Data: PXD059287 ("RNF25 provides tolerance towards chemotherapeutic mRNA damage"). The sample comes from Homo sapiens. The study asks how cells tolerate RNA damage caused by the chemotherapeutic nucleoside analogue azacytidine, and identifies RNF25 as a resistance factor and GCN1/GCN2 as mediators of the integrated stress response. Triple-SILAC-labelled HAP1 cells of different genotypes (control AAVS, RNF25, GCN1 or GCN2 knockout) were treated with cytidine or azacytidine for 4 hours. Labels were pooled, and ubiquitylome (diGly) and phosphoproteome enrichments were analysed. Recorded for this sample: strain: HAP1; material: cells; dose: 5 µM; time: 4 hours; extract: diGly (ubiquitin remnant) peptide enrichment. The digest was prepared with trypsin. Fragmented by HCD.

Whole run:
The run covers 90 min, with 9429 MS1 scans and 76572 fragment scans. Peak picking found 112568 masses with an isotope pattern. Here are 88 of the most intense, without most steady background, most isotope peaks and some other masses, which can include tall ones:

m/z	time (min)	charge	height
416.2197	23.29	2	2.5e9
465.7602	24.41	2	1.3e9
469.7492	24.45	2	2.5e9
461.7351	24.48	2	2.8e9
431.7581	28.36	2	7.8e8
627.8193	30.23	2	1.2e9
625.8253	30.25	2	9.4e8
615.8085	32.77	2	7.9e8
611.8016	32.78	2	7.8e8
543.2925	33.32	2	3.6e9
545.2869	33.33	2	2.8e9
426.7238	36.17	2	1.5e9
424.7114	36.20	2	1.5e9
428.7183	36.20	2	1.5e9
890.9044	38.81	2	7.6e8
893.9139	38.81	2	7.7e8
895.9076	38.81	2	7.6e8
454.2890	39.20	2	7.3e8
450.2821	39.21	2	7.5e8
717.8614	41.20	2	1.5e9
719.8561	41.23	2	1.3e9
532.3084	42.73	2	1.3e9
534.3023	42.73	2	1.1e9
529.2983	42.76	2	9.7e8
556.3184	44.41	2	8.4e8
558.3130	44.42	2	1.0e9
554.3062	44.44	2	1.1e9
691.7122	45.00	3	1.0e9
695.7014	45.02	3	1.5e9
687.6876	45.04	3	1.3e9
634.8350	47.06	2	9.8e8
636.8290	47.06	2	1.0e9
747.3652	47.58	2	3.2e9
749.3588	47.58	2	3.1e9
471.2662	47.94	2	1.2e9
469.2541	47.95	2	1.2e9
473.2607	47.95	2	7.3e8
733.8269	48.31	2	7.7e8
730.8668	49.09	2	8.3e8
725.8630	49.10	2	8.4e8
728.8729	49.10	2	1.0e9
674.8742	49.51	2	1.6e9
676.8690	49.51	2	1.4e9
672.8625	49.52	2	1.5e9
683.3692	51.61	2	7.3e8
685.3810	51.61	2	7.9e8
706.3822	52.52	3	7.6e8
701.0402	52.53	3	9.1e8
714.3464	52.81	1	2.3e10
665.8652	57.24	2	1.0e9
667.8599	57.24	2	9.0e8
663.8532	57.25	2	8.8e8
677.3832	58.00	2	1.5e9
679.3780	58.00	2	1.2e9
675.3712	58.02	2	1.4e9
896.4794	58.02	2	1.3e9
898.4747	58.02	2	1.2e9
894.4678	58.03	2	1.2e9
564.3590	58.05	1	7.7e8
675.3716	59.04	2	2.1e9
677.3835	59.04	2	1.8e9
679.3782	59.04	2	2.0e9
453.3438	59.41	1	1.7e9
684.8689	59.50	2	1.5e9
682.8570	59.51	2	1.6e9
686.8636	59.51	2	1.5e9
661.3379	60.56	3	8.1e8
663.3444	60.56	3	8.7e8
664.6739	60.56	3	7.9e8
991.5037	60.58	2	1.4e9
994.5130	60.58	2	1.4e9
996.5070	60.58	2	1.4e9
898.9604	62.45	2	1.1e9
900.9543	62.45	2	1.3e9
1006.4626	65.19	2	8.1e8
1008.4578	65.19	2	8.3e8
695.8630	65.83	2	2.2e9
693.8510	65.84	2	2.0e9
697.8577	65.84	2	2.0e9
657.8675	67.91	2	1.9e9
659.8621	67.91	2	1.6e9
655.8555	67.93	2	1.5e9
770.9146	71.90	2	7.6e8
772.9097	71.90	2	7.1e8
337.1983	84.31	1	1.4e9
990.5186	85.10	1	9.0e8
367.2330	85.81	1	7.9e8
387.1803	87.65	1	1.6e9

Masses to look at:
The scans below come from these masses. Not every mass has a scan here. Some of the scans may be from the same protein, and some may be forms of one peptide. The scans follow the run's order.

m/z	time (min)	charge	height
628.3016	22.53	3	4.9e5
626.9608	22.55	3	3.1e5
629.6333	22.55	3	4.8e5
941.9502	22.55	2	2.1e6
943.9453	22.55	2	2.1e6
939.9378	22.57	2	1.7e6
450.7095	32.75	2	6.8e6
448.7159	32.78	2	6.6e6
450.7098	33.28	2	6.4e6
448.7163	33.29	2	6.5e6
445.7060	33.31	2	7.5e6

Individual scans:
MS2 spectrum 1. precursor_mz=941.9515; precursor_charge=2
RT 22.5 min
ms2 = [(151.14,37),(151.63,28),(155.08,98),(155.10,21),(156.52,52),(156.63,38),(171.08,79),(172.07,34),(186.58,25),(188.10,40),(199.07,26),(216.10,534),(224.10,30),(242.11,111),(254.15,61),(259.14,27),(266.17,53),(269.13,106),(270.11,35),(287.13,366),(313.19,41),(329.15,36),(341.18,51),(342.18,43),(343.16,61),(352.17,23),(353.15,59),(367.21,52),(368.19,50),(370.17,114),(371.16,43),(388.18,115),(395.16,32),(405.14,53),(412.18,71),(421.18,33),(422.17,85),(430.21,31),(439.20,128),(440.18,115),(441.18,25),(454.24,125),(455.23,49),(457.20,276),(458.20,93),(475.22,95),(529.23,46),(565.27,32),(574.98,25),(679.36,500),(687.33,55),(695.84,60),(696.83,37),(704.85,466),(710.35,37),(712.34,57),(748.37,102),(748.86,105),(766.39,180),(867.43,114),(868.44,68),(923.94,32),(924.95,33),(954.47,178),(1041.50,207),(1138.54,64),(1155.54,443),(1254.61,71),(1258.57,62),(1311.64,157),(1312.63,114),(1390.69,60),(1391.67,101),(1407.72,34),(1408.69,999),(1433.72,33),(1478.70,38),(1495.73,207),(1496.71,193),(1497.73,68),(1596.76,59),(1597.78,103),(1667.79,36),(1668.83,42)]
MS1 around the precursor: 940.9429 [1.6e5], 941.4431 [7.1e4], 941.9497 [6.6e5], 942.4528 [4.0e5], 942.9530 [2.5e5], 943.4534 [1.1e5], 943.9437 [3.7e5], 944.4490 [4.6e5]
Top hit: TNATSPGVNSSTSPQSTDK[Label:2H(4)]
Match probability: 99%
Runners-up: none
Protein: SLIT-ROBO Rho GTPase-activating protein 2 (SRGAP2, O75044)
Ions assigned: 1408.69 is y14, 216.10 is b2, 679.36 is y6, 704.85 is y14++, 1155.54 is y11, 287.13 is b3, 457.20 is b5-H2O, 1495.73 is y15, 1041.50 is y10, 766.39 is y7, 954.47 is y9, 1311.64 is y13, 454.24 is y4, 388.18 is b4, 370.17 is b4-H2O, 867.43 is y8, 242.11 is int. SPG, 269.13 is b3-H2O, 748.37 is y15++, 1391.67 is y14-NH3, 155.08 is int. PG, 475.22 is b5, 1254.61 is y12, 343.16 is int. TSPG, 254.15 is int. PGV, 1390.69 is y14-H2O, 695.84 is y14-H2O++, 1596.76 is y16, 266.17 is y2, 367.21 is y3, 341.18 is int. SPGV, 368.19 is int. PGVN, 455.23 is int. PGVNS, 529.23 is int. PQSTD, 371.16 is b4-NH3, 188.10 is a2, 1478.70 is y15-NH3, 710.35 is b8-H2O, 151.14 is y1, 1667.79 is y17, 270.11 is b3-NH3, 565.27 is y5-NH3, 224.10 is int. SPG-H2O, 259.14 is a3, 199.07 is b2-NH3

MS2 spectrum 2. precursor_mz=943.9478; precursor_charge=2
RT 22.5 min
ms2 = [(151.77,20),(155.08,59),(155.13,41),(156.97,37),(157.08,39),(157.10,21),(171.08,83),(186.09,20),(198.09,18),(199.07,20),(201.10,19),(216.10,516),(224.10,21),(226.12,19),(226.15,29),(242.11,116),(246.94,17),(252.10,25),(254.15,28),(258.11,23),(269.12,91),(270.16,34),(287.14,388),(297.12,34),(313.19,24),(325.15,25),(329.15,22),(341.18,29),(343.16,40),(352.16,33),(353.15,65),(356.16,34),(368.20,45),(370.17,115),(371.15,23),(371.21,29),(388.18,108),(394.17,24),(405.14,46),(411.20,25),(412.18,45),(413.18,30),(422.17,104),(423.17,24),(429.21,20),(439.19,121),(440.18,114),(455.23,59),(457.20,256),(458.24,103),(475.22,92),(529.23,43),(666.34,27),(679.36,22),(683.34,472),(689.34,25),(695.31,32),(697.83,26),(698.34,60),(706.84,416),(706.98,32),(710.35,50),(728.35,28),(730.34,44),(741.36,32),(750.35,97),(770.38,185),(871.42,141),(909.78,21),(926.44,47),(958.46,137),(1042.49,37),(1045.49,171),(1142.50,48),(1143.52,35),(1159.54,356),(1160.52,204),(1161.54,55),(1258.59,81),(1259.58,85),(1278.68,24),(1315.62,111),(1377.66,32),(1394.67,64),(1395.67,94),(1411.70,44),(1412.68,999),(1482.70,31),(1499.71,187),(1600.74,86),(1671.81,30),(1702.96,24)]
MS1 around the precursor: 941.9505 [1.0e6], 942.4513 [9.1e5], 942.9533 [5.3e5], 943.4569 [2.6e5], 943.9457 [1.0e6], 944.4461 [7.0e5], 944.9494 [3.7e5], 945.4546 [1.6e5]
Against scan 1, the neutral mass is about 3.99 Da heavier. Shared peaks include that scan's b2, b3, b4 and b5. Moved by the same mass: scan 1's y1 to 155.13, y2 to 270.16, y3 to 371.21, y4 to 458.24, y6 to 683.34.
Top hit: TNATSPGVNSSTSPQSTDK[Label:13C(6)15N(2)]
Match probability: 99%
Runners-up: none
Protein: SLIT-ROBO Rho GTPase-activating protein 2 (SRGAP2, O75044)
Ions assigned: 1412.68 is y14, 216.10 is b2, 683.34 is y6, 706.84 is y14++, 287.14 is b3, 1159.54 is y11, 457.20 is b5-H2O, 1499.71 is y15, 770.38 is y7, 1045.49 is y10, 871.42 is y8, 958.46 is y9, 242.11 is int. SPG, 370.17 is b4-H2O, 1315.62 is y13, 388.18 is b4, 458.24 is y4, 750.35 is y15++, 1395.67 is y14-H2O M+1, 475.22 is b5, 269.12 is b3-H2O, 1600.74 is y16, 1259.58 is y12 M+1, 1258.59 is y12, 1394.67 is y14-H2O, 698.34 is y14-NH3++, 155.08 is int. PG, 455.23 is int. PGVNS, 710.35 is b8-H2O, 1142.50 is y11-NH3, 155.13 is y1, 343.16 is int. TSPG, 270.16 is y2, 741.36 is y15-H2O++, 1671.81 is y17, 371.21 is y3, 341.18 is int. SPGV, 254.15 is int. PGV, 728.35 is b8, 697.83 is y14-H2O++, 371.15 is b4-NH3, 157.10 is int. GV, 224.10 is int. SPG-H2O, 199.07 is b2-NH3, 186.09 is int. NA, 226.12 is int. PQ, 198.09 is b2-H2O

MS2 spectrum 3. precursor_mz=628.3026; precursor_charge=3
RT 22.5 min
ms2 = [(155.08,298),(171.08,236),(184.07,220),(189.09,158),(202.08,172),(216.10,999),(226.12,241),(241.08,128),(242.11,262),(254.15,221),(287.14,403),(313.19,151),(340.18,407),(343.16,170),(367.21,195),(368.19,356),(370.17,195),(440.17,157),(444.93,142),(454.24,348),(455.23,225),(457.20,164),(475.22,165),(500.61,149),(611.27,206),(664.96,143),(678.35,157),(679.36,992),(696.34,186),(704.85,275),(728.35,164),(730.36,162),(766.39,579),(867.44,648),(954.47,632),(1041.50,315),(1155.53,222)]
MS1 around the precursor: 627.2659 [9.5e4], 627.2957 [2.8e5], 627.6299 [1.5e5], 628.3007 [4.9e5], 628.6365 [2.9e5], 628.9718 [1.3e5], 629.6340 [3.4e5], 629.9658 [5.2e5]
Same neutral mass as scan 1, at another charge and at about the same time. Recurring here: scan 1's y4, y6, y7, y8, y9, y10, y11 and y14++.
Top hit: TNATSPGVNSSTSPQSTDK[Label:2H(4)]
Match probability: 99%
Runners-up: none
Protein: SLIT-ROBO Rho GTPase-activating protein 2 (SRGAP2, O75044)
Ions assigned: 216.10 is b2, 679.36 is y6, 867.44 is y8, 954.47 is y9, 766.39 is y7, 340.18 is y6++, 287.14 is b3, 368.19 is int. PGVN, 454.24 is y4, 1041.50 is y10, 155.08 is int. PG, 704.85 is y14++, 242.11 is int. SPG, 226.12 is int. PQ, 171.08 is int. TS-H2O, 455.23 is int. PGVNS, 1155.53 is y11, 254.15 is int. PGV, 184.07 is int. NS-H2O, 611.27 is b7-H2O, 370.17 is b4-H2O, 367.21 is y3, 696.34 is y14-NH3++, 202.08 is int. NS, 343.16 is int. TSPG, 475.22 is b5, 457.20 is b5-H2O, 728.35 is b8, 189.09 is int. TS

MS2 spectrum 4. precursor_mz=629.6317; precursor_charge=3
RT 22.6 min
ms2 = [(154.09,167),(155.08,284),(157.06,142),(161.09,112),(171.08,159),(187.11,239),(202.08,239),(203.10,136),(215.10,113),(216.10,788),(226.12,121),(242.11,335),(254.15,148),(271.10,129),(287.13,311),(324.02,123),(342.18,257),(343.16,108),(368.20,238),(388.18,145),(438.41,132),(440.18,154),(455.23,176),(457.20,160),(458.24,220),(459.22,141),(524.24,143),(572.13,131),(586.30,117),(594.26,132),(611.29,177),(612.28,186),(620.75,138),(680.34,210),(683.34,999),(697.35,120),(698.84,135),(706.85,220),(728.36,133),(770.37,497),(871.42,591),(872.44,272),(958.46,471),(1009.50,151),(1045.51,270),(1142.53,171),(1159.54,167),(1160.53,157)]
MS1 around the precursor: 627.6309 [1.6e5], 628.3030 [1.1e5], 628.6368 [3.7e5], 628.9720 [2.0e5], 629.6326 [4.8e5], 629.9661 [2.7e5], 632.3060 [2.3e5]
Same neutral mass as scan 2, in a different charge state and at about the same time. The peaks in common include scan 2's b8, y4, y6, y7, y8, y9, y11 and y14++.
Top hit: TNATSPGVNSSTSPQSTDK[Label:13C(6)15N(2)]
Match probability: 99%
Runners-up: none
Protein: SLIT-ROBO Rho GTPase-activating protein 2 (SRGAP2, O75044)
Ions assigned: 683.34 is y6, 216.10 is b2, 871.42 is y8, 770.37 is y7, 958.46 is y9, 242.11 is int. SPG, 287.13 is b3, 155.08 is int. PG, 342.18 is y6++, 202.08 is int. NS, 368.20 is int. PGVN, 458.24 is y4, 706.85 is y14++, 611.29 is b7-H2O, 455.23 is int. PGVNS, 1159.54 is y11, 457.20 is b5-H2O, 254.15 is int. PGV, 388.18 is b4, 728.36 is b8, 226.12 is int. PQ, 586.30 is y5, 343.16 is int. TSPG

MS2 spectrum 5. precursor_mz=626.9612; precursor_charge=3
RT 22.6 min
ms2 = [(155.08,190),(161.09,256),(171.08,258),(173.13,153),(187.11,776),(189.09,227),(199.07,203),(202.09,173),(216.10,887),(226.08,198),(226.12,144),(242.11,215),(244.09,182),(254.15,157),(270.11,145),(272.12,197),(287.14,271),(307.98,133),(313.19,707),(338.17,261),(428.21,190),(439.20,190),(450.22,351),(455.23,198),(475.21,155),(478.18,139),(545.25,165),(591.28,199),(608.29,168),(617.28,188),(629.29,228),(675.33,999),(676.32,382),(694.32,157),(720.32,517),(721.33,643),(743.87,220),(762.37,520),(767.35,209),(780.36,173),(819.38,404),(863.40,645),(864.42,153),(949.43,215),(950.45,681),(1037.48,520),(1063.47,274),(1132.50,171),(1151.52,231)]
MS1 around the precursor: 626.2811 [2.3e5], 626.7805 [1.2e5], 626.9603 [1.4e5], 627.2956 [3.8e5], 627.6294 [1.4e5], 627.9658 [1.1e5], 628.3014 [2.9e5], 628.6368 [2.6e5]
Relative to scan 3, the neutral mass is about 4.02 Da lighter. The peaks in common include scan 3's b2, b3 and b5. Shifted by that mass, divided by the ion's charge: that scan's y4 to 450.22, y6 to 675.33, y6++ to 338.17, y7 to 762.37, y8 to 863.40.
Top hit: TNATSPGVNSSTSPQSTDK
Match probability: 99%
Runners-up: none
Protein: SLIT-ROBO Rho GTPase-activating protein 2 (SRGAP2, O75044)
Ions assigned: 675.33 is y6, 216.10 is b2, 950.45 is y9, 863.40 is y8, 1037.48 is y10, 762.37 is y7, 450.22 is y4, 287.14 is b3, 338.17 is y6++, 171.08 is int. TS-H2O, 161.09 is int. TS-CO, 1151.52 is y11, 629.29 is b7, 189.09 is int. TS, 242.11 is int. SPG, 199.07 is b2-NH3, 455.23 is int. PGVNS, 155.08 is int. PG, 617.28 is y12-NH3++, 694.32 is y14-NH3++, 254.15 is int. PGV, 475.21 is b5, 270.11 is b3-NH3, 226.12 is int. PQ

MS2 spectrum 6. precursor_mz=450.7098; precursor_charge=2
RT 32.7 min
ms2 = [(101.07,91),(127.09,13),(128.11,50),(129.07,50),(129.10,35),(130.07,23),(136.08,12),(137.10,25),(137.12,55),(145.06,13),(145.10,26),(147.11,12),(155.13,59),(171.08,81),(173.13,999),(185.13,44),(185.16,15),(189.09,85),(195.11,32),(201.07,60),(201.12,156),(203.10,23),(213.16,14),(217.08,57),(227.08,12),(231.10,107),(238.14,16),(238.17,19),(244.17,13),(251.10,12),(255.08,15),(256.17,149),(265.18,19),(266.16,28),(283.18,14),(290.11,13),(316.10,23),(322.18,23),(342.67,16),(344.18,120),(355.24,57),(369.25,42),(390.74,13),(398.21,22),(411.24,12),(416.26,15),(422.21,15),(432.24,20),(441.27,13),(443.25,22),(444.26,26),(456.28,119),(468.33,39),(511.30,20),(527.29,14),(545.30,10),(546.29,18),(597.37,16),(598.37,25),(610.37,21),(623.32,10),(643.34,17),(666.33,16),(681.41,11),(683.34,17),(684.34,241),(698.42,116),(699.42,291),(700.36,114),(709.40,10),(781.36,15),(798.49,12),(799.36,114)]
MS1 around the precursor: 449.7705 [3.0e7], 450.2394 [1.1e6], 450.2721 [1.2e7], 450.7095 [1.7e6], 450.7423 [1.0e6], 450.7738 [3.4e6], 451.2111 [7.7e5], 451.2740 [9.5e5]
Top hit: TDC[+125.0477]SLAR[+10.0083]
Match probability: 80%
Runners-up: none
Protein: SLIT-ROBO Rho GTPase-activating protein 2 (SRGAP2, O75044), if the peptide is right
Ions assigned: 684.34 is y5, 456.28 is y4, 799.36 is y6, 189.09 is a2, 217.08 is b2, 185.13 is y1, 369.25 is y3, 342.67 is y5++, 666.33 is y5-H2O, 781.36 is y6-H2O

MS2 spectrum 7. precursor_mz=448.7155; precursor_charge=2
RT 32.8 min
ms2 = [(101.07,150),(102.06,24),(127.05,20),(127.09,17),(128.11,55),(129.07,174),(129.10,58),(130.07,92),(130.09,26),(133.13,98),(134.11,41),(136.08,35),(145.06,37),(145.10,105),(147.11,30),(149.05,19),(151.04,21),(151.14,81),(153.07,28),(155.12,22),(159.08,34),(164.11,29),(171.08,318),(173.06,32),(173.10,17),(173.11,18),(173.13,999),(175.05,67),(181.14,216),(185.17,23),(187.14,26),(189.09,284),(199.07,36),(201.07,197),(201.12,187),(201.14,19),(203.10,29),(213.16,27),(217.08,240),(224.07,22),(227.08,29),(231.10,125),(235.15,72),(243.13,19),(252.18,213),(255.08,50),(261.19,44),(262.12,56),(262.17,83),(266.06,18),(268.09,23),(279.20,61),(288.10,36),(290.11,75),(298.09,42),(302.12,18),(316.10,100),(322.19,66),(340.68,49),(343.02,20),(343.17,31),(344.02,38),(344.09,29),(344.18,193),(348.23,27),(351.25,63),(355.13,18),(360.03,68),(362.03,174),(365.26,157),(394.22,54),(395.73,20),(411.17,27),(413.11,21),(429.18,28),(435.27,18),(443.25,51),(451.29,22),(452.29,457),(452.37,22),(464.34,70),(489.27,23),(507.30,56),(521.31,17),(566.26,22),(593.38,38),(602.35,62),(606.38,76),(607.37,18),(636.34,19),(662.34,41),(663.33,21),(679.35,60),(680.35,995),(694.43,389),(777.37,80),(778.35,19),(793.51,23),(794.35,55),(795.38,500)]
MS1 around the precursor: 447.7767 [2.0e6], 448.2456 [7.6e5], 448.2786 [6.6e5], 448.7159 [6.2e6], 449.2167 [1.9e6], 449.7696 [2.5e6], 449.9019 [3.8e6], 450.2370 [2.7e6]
Top hit: TDC[+125.0477]SLAR[+6.0201]
Match probability: 90%
Runners-up: none
Protein: SLIT-ROBO Rho GTPase-activating protein 2 (SRGAP2, O75044)
Ions assigned: 680.35 is y5, 795.38 is y6, 452.29 is y4, 189.09 is a2, 217.08 is b2, 181.14 is y1, 365.26 is y3, 777.37 is y6-H2O, 235.15 is y2-NH3, 340.68 is y5++, 662.34 is y5-H2O, 199.07 is b2-H2O, 164.11 is y1-NH3, 429.18 is int. C[+125.0477]SL, 411.17 is int. C[+125.0477]SL-H2O, 348.23 is y3-NH3, 663.33 is y5-NH3, 778.35 is y6-NH3, 435.27 is y4-NH3

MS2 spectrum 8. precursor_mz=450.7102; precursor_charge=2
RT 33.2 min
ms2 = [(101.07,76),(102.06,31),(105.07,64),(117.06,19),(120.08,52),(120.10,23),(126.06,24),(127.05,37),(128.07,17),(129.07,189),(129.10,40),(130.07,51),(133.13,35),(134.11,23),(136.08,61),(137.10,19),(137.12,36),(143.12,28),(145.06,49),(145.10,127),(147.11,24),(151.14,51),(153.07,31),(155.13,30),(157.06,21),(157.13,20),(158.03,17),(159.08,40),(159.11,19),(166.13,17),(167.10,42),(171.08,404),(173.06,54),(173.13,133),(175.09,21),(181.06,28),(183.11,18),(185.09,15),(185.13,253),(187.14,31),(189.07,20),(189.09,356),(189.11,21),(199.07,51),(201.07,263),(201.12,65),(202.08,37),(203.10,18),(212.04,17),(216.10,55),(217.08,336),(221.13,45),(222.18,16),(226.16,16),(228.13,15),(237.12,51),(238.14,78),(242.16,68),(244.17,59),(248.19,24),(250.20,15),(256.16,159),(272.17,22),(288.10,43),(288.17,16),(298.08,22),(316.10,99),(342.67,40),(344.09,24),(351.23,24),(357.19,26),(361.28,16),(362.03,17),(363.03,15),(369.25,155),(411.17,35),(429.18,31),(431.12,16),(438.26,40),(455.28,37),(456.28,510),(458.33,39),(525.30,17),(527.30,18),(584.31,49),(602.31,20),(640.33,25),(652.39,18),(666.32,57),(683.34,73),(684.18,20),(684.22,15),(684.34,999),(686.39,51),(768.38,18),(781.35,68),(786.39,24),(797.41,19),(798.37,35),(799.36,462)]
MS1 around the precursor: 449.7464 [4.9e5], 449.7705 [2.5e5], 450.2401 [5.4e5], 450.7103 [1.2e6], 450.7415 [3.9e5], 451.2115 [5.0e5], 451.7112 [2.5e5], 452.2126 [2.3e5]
Against scan 7, this peptide measures about 3.99 Da heavier. The peaks in common include that scan's b2. Moved by the same mass, divided by the ion's charge: that scan's y1 to 185.13, y3 to 369.25, y4 to 456.28, y5 to 684.34, y5++ to 342.67.
Top hit: TDC[+125.0477]SLAR[+10.0083]
Match probability: 90%
Runners-up: none
Protein: SLIT-ROBO Rho GTPase-activating protein 2 (SRGAP2, O75044)
Ions assigned: 684.34 is y5, 456.28 is y4, 799.36 is y6, 189.09 is a2, 217.08 is b2, 185.13 is y1, 256.16 is y2, 369.25 is y3, 173.13 is int. SL-CO, 316.10 is int. C[+125.0477]S, 781.35 is y6-H2O, 201.12 is int. SL, 666.32 is y5-H2O, 199.07 is b2-H2O, 288.10 is int. C[+125.0477]S-CO, 342.67 is y5++, 411.17 is int. C[+125.0477]SL-H2O, 429.18 is int. C[+125.0477]SL, 344.09 is int. DC[+125.0477], 298.08 is int. C[+125.0477]S-H2O, 183.11 is int. SL-H2O

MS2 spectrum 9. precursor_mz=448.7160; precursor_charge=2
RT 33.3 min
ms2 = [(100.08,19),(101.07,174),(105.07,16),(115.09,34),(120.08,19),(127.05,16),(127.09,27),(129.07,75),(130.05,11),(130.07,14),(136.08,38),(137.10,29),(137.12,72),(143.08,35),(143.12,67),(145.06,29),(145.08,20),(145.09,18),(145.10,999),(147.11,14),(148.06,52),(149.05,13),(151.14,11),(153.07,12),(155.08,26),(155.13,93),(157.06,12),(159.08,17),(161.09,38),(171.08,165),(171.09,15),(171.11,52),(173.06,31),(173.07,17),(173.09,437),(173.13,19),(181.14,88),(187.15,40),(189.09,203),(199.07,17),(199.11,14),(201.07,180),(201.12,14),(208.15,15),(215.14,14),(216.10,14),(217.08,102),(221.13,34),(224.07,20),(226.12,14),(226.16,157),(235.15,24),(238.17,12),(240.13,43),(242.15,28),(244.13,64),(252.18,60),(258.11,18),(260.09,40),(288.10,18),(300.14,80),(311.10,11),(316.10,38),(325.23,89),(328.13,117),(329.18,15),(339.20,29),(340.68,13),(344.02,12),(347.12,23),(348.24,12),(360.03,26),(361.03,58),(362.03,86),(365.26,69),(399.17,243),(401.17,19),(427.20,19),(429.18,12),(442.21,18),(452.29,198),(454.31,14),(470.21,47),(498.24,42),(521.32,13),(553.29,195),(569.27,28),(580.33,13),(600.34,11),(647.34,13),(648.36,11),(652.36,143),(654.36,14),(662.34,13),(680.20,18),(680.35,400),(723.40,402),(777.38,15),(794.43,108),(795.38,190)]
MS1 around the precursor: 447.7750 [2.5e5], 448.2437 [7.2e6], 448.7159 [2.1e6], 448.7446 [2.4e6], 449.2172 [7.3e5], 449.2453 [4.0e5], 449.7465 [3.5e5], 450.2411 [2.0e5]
Same precursor as scan 7 and at about the same time. Recurring here: scan 7's b2, y1, y3, y4, y5, y5++ and y6.
Top hit: TDC[+125.0477]SLAR[+6.0201]
Match probability: 90%
Runners-up: none
Protein: SLIT-ROBO Rho GTPase-activating protein 2 (SRGAP2, O75044)
Ions assigned: 680.35 is y5, 189.09 is a2, 452.29 is y4, 795.38 is y6, 217.08 is b2, 181.14 is y1, 365.26 is y3, 252.18 is y2, 235.15 is y2-NH3, 199.07 is b2-H2O, 340.68 is y5++, 662.34 is y5-H2O, 348.24 is y3-NH3, 429.18 is int. C[+125.0477]SL

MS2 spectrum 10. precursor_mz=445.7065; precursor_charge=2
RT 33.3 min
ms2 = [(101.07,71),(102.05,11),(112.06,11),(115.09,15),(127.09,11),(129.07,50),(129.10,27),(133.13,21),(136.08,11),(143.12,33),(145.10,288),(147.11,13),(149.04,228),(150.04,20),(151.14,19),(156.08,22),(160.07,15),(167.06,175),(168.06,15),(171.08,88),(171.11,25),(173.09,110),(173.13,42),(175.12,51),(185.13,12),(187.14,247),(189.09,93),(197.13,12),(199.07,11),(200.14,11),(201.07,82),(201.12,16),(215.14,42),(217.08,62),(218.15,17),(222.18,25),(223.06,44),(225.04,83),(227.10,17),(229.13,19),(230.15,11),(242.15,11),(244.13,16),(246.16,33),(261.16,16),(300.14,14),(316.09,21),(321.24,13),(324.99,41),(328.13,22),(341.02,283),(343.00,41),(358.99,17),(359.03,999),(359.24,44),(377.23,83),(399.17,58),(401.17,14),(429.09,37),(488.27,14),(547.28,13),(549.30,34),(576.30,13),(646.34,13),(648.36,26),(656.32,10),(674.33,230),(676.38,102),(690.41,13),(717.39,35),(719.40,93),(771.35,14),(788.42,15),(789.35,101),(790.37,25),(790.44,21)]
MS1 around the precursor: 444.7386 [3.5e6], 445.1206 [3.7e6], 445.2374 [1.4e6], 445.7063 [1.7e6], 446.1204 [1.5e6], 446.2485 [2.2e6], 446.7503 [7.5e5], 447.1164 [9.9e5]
Compared with scan 7, this peptide measures about 6.02 Da lighter. The peaks in common include scan 7's b2. Moved by the same mass: scan 7's y1 to 175.12, y3 to 359.24, y5 to 674.33, y6 to 789.35.
Top hit: TDC[+125.0477]SLAR
Match probability: 90%
Runners-up: none
Protein: SLIT-ROBO Rho GTPase-activating protein 2 (SRGAP2, O75044)
Ions assigned: 674.33 is y5, 789.35 is y6, 189.09 is a2, 217.08 is b2, 175.12 is y1, 359.24 is y3, 246.16 is y2, 229.13 is y2-NH3, 771.35 is y6-H2O, 199.07 is b2-H2O, 656.32 is y5-H2O

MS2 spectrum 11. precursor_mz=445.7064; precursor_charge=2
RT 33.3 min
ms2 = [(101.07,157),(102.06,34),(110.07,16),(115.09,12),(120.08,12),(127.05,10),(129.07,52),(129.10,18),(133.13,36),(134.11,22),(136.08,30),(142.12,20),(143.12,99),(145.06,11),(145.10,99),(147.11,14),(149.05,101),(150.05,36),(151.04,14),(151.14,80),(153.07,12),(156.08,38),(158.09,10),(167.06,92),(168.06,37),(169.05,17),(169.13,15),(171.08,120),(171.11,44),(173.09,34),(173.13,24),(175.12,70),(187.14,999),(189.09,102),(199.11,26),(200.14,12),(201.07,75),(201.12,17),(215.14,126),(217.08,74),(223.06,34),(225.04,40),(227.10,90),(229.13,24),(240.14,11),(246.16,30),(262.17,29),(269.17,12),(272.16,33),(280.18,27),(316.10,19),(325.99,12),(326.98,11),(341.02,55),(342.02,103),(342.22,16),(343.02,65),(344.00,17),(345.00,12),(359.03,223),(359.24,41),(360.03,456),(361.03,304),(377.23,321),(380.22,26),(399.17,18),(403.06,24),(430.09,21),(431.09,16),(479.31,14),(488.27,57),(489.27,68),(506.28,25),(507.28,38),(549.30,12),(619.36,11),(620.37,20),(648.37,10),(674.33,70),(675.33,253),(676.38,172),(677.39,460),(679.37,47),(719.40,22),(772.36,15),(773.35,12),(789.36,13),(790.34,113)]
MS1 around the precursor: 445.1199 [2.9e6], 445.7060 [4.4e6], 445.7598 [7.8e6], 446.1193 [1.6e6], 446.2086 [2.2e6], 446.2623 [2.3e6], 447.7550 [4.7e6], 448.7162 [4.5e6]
Same precursor as scan 10 and at about the same time. Shared peaks include scan 10's b2, y1, y2, y3, y5 and y6.
Top hit: TDC[+125.0477]SLAR
Match probability: 90%
Runners-up: none
Protein: SLIT-ROBO Rho GTPase-activating protein 2 (SRGAP2, O75044)
Ions assigned: 189.09 is a2, 217.08 is b2, 674.33 is y5, 175.12 is y1, 359.24 is y3, 246.16 is y2, 229.13 is y2-NH3, 342.22 is y3-NH3, 789.36 is y6, 158.09 is y1-NH3

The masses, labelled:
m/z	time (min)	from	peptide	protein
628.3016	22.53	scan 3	TNATSPGVNSSTSPQSTDK[Label:2H(4)]	SRGAP2
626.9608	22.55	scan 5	TNATSPGVNSSTSPQSTDK	SRGAP2
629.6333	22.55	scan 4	TNATSPGVNSSTSPQSTDK[Label:13C(6)15N(2)]	SRGAP2
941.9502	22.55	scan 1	TNATSPGVNSSTSPQSTDK[Label:2H(4)]	SRGAP2
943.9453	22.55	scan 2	TNATSPGVNSSTSPQSTDK[Label:13C(6)15N(2)]	SRGAP2
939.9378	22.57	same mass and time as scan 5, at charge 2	TNATSPGVNSSTSPQSTDK	SRGAP2
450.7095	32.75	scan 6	TDC[+125.0477]SLAR[+10.0083] (uncertain)	SRGAP2, if the peptide is right
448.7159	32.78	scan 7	TDC[+125.0477]SLAR[+6.0201]	SRGAP2
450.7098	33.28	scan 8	TDC[+125.0477]SLAR[+10.0083]	SRGAP2
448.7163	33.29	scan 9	TDC[+125.0477]SLAR[+6.0201]	SRGAP2
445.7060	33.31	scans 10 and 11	TDC[+125.0477]SLAR	SRGAP2

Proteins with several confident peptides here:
- Scans 1, 2, 3, 4, 5, 7, 8, 9, 10 and 11: 2 peptides of SLIT-ROBO Rho GTPase-activating protein 2 (SRGAP2, O75044). These scans cover residues 484-490 and 1049-1067 of its 1071 residues. Scan 6 may belong here too.